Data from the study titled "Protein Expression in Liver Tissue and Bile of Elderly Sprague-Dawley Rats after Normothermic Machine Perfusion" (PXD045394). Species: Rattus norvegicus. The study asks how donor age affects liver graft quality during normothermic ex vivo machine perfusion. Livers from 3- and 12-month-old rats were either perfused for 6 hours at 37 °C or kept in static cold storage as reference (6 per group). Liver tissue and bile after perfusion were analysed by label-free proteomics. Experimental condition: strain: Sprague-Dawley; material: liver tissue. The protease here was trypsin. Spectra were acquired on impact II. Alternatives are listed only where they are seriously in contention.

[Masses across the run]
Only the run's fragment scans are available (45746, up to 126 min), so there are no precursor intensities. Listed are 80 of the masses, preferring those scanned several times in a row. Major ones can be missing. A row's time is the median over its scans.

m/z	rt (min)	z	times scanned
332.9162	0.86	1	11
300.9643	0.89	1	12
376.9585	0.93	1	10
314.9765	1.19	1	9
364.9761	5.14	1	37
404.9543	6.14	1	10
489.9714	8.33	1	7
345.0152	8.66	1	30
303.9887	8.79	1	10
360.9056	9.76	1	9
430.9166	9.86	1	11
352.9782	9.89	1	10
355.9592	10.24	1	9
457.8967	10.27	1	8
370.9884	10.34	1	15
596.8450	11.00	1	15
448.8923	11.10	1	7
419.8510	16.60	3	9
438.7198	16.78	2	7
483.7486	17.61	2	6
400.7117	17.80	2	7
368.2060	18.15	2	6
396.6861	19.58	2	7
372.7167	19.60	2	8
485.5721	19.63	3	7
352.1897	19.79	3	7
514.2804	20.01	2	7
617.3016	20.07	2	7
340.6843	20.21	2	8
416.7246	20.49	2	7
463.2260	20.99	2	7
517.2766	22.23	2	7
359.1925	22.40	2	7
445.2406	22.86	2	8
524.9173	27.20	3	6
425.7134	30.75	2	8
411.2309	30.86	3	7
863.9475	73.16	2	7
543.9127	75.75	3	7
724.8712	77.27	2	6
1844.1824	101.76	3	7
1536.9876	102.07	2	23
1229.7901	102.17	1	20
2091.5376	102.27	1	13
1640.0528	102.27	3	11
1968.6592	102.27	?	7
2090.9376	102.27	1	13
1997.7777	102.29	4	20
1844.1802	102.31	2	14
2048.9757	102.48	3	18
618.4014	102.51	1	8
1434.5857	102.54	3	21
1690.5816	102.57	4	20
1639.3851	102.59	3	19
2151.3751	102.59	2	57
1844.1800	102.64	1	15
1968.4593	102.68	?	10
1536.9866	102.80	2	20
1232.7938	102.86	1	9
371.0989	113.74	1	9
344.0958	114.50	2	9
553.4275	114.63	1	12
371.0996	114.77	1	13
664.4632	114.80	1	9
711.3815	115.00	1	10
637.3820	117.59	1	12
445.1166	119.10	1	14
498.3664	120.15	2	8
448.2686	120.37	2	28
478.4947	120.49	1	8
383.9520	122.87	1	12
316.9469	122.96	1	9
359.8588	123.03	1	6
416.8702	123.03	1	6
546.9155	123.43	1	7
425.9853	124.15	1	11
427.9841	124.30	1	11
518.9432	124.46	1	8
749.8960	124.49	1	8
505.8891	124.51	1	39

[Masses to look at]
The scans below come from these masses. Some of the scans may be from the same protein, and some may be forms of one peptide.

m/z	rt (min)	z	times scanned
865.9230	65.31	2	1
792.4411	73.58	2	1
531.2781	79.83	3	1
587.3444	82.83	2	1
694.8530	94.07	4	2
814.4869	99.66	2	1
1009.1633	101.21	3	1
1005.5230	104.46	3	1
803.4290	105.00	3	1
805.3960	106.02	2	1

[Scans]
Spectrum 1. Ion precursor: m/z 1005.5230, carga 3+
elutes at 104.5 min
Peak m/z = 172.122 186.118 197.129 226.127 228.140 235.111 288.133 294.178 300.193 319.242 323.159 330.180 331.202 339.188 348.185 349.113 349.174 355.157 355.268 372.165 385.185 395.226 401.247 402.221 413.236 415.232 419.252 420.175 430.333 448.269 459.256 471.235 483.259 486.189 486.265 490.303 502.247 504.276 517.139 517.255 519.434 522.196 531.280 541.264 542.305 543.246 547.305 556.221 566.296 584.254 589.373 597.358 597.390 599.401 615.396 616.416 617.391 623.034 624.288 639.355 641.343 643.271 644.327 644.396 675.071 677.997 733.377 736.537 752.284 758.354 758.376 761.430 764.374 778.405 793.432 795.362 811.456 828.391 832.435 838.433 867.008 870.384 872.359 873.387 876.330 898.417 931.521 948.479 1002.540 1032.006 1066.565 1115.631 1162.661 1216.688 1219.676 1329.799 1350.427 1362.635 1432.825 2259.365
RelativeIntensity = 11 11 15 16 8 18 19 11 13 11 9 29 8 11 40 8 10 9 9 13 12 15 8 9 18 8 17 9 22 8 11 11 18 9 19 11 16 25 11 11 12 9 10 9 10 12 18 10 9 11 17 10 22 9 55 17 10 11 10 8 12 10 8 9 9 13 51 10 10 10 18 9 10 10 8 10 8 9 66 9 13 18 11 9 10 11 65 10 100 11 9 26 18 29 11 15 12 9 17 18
Candidates, best first:
#1 FSLVGIGGQDLNDGNPTLTLAVVWQLMR [very likely, 90%]
Source protein: Plastin-3 (Pls3, Q63598)
Ion assignments: y8+ 1002.540; y6+ 832.435; y7+ 931.521; y5+ 733.377; b3+ 348.185; y10+ 1216.688; b3-H2O+ 330.180; y9+ 1115.631; b5+ 504.276; b5-H2O+ 486.265; y4+ 547.305; internal-PTLT 413.236; b2+ 235.111; y3+ 419.252; internal-SLV 300.193; internal-PTLTLA 597.358; y3-NH3+ 402.221

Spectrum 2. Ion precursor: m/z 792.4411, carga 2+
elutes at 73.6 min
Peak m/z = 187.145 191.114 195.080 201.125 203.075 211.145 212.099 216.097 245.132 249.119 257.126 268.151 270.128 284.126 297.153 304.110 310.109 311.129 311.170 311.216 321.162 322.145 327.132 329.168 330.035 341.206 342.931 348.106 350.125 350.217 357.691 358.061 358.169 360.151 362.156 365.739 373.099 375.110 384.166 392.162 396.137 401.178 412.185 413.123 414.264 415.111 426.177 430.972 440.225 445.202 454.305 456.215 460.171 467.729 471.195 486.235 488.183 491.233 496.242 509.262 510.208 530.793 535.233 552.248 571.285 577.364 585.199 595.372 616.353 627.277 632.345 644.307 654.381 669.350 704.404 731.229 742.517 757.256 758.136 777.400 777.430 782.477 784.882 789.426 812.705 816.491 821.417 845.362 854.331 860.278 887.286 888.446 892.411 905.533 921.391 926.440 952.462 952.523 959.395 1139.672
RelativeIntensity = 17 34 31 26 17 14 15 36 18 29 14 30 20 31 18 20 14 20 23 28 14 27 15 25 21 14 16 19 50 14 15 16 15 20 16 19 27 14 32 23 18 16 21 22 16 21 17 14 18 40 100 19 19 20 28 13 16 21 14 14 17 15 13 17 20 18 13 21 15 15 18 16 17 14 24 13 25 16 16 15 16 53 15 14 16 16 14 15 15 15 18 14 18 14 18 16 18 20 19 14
Candidates, best first:
#1 ASTNAMLISAGLPPLK [toss-up, 60%]
Source protein: RNA helicase (Dhx15, D3ZD97), if the peptide is right
Ion assignments: y4+ 454.305; y8+ 782.477; b5+ 445.202; y14-H2O++ 704.404; y13-NH3++ 654.381; y11+ 1139.672

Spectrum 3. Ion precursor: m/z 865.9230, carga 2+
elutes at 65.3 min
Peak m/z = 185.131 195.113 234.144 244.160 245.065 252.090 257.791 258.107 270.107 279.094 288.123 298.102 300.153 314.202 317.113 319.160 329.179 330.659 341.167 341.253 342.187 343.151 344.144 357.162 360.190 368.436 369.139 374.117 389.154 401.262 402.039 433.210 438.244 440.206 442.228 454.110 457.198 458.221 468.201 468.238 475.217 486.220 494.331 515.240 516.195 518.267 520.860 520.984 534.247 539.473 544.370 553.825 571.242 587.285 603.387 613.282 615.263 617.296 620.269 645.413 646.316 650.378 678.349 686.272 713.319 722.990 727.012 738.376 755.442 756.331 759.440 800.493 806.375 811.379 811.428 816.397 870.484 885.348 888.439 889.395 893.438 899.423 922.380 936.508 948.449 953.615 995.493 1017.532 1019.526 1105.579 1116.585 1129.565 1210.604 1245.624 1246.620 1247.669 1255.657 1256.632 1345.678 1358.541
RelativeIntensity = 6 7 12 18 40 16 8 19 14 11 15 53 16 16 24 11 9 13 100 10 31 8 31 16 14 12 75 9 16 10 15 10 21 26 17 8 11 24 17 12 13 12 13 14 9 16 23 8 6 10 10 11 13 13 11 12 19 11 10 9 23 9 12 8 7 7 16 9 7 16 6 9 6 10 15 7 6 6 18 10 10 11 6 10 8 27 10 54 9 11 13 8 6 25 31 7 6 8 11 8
Candidates, best first:
#1 EGEAVEVDEETAAILR [toss-up, 60%]
Source protein: Arsenite methyltransferase (As3mt, Q8VHT6), if the peptide is right
Ion assignments: b4-H2O+ 369.139; y9+ 1017.532; b3-H2O+ 298.102; y11+ iso1 1246.620; y11+ 1245.624; b6+ 615.263; b5-H2O+ 468.201; a3+ 288.123; y10+ 1116.585; b5+ 486.220; y7-H2O+ 755.442

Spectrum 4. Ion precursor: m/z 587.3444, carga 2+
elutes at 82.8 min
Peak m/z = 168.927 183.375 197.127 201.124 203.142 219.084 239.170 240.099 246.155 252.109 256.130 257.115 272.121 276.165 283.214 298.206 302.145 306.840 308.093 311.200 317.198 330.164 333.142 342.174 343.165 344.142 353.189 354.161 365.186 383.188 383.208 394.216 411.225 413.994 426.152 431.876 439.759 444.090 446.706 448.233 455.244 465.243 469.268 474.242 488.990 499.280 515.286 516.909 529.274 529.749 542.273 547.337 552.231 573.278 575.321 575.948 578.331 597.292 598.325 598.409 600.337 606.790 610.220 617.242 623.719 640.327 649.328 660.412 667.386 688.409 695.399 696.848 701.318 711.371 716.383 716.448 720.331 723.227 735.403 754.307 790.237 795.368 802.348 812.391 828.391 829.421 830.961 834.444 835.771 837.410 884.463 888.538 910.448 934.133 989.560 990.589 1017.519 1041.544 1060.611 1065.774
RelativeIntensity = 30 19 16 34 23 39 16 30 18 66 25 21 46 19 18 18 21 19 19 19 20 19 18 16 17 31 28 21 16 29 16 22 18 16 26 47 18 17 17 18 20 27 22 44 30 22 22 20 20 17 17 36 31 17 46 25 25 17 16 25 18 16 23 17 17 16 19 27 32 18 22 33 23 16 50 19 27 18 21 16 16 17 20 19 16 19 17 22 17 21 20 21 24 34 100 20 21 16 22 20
Candidates, best first:
#1 LATDILMGVLK [likely, 65%]
Source protein: RNA helicase (Dhx15, D3ZD97), if the peptide is right
Ion assignments: y9+ 989.560; y5+ 547.337; b4-H2O+ 383.188; y6+ 660.412; y10+ 1060.611; y8+ 888.538

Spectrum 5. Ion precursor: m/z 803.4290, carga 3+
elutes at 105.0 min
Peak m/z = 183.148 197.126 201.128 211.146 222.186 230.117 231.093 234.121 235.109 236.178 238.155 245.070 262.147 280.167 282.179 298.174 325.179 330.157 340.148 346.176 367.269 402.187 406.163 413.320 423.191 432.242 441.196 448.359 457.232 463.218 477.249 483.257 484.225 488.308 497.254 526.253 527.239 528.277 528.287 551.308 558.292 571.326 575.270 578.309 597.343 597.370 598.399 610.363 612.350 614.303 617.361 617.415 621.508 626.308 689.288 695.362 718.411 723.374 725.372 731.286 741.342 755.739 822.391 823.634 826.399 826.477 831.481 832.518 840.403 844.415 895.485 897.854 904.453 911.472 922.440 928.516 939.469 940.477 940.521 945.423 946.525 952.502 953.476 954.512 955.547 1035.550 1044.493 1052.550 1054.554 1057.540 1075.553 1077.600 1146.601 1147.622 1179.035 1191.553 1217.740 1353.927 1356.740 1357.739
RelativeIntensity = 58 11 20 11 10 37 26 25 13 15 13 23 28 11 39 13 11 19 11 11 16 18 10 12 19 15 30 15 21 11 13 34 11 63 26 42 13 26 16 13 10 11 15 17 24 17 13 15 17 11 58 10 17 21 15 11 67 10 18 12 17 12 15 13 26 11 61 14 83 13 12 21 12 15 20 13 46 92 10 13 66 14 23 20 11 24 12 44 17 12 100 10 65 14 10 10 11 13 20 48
Candidates, best first:
#1 VPTANLEDVLPLAEDLTEILSR [near certain, 99%]
Source protein: Vitamin D-binding protein (Gc, P04276)
Ion assignments: y9+ 1075.553; b8+ 840.403; y6+ 718.411; y8+ 946.525; y10+ 1146.601; y4+ 488.308; y7+ 831.481; y5+ 617.361; b9+ 939.469; b10+ 1052.550; internal-PLA 282.179; b5+ 483.257; y2+ 262.147; b10-NH3+ 1035.550; internal-PTANLE 626.308; y12+ 1356.740; b9-NH3+ 922.440; y17-H2O++ 954.512; b7+ 725.372; b8-H2O+ 822.391; a9+ 911.472; b3+ 298.174; y8-H2O+ 928.516; y9-H2O+ 1057.540; b2+ 197.126; b3-H2O+ 280.167

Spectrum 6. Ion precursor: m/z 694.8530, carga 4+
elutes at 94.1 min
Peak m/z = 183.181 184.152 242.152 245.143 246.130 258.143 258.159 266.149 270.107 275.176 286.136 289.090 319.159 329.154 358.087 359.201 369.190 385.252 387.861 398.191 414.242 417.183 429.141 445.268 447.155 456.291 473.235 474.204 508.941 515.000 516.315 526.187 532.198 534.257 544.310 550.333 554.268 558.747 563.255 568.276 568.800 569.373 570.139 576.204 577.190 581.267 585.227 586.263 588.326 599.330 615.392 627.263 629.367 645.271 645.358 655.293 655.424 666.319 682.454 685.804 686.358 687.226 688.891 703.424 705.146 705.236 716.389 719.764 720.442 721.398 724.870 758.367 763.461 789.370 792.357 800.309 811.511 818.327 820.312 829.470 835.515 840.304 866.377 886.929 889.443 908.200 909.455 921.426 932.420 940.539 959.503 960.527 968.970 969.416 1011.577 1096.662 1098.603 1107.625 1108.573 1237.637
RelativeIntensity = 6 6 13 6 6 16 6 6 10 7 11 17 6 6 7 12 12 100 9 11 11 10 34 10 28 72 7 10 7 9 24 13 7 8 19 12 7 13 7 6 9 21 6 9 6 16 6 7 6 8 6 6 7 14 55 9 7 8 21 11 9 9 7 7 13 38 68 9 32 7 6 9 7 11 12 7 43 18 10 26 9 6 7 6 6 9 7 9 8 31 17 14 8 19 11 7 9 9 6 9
Candidates, best first:
#1 FGFQTPNVTFLHGQIEMLAEAGIQK [very likely, 90%]
Source protein: Arsenite methyltransferase (As3mt, Q8VHT6)
Ion assignments: y7+ 716.389; y6+ 645.358; y8+ 829.470; y5+ 516.315; y2-NH3+ 258.143; b5+ 581.267; y9+ 960.527; b7+ 792.357; y4+ 445.268; b12-H2O++ 686.358; y2+ 275.176; b5-H2O+ 563.255; y14+++ 508.941

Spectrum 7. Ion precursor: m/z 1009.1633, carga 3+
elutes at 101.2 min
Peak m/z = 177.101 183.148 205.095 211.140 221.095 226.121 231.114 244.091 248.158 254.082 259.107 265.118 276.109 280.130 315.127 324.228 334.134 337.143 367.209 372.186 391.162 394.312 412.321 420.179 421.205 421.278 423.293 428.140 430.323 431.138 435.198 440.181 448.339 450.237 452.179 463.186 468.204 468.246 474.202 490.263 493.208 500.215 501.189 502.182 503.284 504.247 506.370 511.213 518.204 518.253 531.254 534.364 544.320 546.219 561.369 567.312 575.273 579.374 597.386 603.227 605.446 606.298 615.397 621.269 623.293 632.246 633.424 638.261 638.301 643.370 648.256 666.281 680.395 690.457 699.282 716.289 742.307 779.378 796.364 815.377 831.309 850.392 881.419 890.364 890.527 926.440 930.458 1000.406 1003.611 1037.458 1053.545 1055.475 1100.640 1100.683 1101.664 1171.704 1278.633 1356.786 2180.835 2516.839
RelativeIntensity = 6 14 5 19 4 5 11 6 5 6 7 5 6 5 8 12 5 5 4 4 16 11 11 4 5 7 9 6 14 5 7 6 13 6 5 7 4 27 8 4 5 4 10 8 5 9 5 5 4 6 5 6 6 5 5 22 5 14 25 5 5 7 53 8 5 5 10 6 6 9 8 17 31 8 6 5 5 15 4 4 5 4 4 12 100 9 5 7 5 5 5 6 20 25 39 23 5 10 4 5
Candidates, best first:
#1 GFADQFLFEYSSNYGQAPLPLLVGYTK [near certain, 99%]
Source protein: Vitamin D-binding protein (Gc, P04276)
Ion assignments: y8+ 890.527; y6+ 680.395; y4+ 468.246; y10+ 1100.683; y11+ 1171.704; y5+ 567.312; b6+ 666.281; b4+ 391.162; b7+ 779.378; internal-LPL 324.228; y13+ 1356.786; internal-DQFL 504.247; b8+ 926.440; internal-PLLV 423.293; internal-ADQ 315.127; internal-PLPL 421.278; a2+ 177.101; internal-PLPLL 534.364; internal-FEY 440.181; y4-H2O+ 450.237; b9+ 1055.475; b2+ 205.095; internal-YSSN 452.179; y2+ 248.158; b9-H2O+ 1037.458; y9+ 1003.611; internal-VGYT 421.205

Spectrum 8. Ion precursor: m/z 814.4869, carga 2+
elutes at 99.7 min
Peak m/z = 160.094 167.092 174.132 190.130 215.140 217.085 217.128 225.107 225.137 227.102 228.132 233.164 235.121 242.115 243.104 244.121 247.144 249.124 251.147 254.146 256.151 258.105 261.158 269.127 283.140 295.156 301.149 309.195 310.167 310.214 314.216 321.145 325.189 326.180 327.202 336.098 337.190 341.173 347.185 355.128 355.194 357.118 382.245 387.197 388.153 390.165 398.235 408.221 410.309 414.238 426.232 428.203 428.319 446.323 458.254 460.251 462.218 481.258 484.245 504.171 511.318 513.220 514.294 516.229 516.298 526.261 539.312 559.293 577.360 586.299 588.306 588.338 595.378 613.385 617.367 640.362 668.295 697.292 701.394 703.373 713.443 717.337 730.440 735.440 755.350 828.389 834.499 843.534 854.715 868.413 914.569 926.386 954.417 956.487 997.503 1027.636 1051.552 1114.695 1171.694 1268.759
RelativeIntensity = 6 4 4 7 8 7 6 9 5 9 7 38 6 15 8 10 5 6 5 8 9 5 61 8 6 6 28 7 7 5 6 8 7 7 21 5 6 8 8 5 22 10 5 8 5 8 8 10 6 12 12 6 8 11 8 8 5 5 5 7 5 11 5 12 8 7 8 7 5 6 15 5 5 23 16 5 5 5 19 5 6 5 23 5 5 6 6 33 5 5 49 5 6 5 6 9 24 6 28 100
Candidates, best first:
#1 IFVPGSIALLTVLER [near certain, 99%]
Source protein: Estradiol 17-beta-dehydrogenase 11 (Hsd17b11, Q6AYS8)
Ion assignments: y12+ 1268.759; b2+ 261.158; y8+ 914.569; a2+ 233.164; y7+ 843.534; y11+ 1171.694; y6+ 730.440; internal-PGSI 355.194; y5+ 617.367; internal-PGS 242.115; internal-PGSIA 426.232; y9+ 1027.636; y10+ 1114.695; y11-H2O++ 577.360; b5+ 514.294

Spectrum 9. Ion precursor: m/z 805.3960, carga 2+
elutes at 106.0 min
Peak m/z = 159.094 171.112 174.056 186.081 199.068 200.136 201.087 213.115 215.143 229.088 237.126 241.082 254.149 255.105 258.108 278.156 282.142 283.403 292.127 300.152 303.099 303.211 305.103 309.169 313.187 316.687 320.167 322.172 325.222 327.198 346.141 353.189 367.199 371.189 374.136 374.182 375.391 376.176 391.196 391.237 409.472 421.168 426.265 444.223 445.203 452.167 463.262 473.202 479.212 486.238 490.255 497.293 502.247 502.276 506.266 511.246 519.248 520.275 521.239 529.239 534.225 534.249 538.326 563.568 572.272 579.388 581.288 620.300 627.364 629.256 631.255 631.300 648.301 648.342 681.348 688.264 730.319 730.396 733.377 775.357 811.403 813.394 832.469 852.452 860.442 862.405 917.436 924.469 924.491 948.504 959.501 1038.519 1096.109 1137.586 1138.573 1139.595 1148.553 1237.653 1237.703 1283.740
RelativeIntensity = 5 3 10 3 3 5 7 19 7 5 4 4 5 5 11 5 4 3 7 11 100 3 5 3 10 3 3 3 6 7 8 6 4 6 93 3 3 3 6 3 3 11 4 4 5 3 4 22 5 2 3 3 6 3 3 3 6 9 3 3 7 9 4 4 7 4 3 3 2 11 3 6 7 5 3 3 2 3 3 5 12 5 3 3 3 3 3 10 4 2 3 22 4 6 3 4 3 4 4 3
Candidates, best first:
#1 [Acetyl]-MEAVVNLYQELMK [near certain, 99%]
Source protein: Elongation of very long chain fatty acids protein 1 (Elovl1, A0A1B0GWP1)
Ion assignments: b2+ 303.099; b3+ 374.136; b4+ 473.202; y8+ 1038.519; y6+ 811.403; internal-YQE 421.168; internal-EAV 300.152; internal-QE 258.108; internal-VVN 313.187; b1+ 174.056; internal-LYQE 534.249; y4+ 520.275; a3+ 346.141; b5+ 572.272; internal-YQ 292.127; internal-EA 201.087; internal-NLY 391.196; internal-QEL 371.189; y9+ 1137.586; y5-NH3+ 631.300; y2+ 278.156; y5+ 648.342; y7+ 924.491; internal-EAV-H2O 282.142; internal-VVNL 426.265; internal-AV 171.112; y3+ 391.237; y8-NH3++ 511.246; y4-H2O+ 502.276

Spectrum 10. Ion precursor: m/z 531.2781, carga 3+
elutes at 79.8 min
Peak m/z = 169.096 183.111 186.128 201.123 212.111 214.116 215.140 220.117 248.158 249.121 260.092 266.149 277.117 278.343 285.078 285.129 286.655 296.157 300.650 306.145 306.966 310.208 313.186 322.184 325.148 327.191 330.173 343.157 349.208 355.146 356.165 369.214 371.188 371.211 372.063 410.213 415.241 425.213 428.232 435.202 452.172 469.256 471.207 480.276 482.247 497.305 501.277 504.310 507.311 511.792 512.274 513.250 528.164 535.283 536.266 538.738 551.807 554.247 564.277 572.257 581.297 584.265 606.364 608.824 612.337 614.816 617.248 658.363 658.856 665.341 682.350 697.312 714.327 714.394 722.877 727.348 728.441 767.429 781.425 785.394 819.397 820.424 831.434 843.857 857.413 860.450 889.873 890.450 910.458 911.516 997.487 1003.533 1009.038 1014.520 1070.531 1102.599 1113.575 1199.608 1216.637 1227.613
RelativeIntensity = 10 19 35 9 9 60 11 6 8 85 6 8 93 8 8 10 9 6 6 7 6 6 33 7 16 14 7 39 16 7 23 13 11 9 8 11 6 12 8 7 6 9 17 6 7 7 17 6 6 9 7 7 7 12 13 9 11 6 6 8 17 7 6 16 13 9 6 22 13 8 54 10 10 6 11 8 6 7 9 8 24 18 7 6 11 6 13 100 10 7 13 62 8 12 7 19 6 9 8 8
Candidates, best first:
#1 FEVNVLAHFWTTK [near certain, 99%]
Source protein: Estradiol 17-beta-dehydrogenase 11 (Hsd17b11, Q6AYS8)
Ion assignments: y7+ 890.450; b2+ 277.117; a2+ 249.121; y8+ 1003.533; y5+ 682.350; internal-EVN 343.157; internal-VNV 313.186; y6+ 819.397; y11++ 658.363; y9+ 1102.599; y10++ 608.824; internal-EVN-H2O 325.148; y3+ 349.208; y4+ 535.283; y6++ 410.213; y9++ 551.807; y12++ 722.877; b8+ 910.458; internal-LAHF 469.256; y10-NH3+ 1199.608; y2+ 248.158; y10+ 1216.637; b5-NH3+ 572.257; internal-LAH 322.184; internal-FWT 435.202

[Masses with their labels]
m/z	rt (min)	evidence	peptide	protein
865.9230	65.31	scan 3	EGEAVEVDEETAAILR (uncertain)	As3mt, if the peptide is right
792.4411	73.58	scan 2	ASTNAMLISAGLPPLK (uncertain)	Dhx15, if the peptide is right
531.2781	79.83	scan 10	FEVNVLAHFWTTK	Hsd17b11
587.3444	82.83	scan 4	LATDILMGVLK (uncertain)	Dhx15, if the peptide is right
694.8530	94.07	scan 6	FGFQTPNVTFLHGQIEMLAEAGIQK	As3mt
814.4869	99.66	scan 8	IFVPGSIALLTVLER	Hsd17b11
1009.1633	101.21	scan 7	GFADQFLFEYSSNYGQAPLPLLVGYTK	Gc
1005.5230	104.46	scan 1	FSLVGIGGQDLNDGNPTLTLAVVWQLMR	Pls3
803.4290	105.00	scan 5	VPTANLEDVLPLAEDLTEILSR	Gc
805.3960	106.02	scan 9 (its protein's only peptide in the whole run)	[Acetyl]-MEAVVNLYQELMK	Elovl1 (rests on one peptide)

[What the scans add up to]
- Scans 5 and 7: 2 peptides of Vitamin D-binding protein (Gc, P04276). These scans cover residues 154-180 and 243-264 of its 476 residues.
- Scans 8 and 10: 2 peptides of Estradiol 17-beta-dehydrogenase 11 (Hsd17b11, Q6AYS8). These scans cover residues 141-153 and 257-271 of its 298 residues.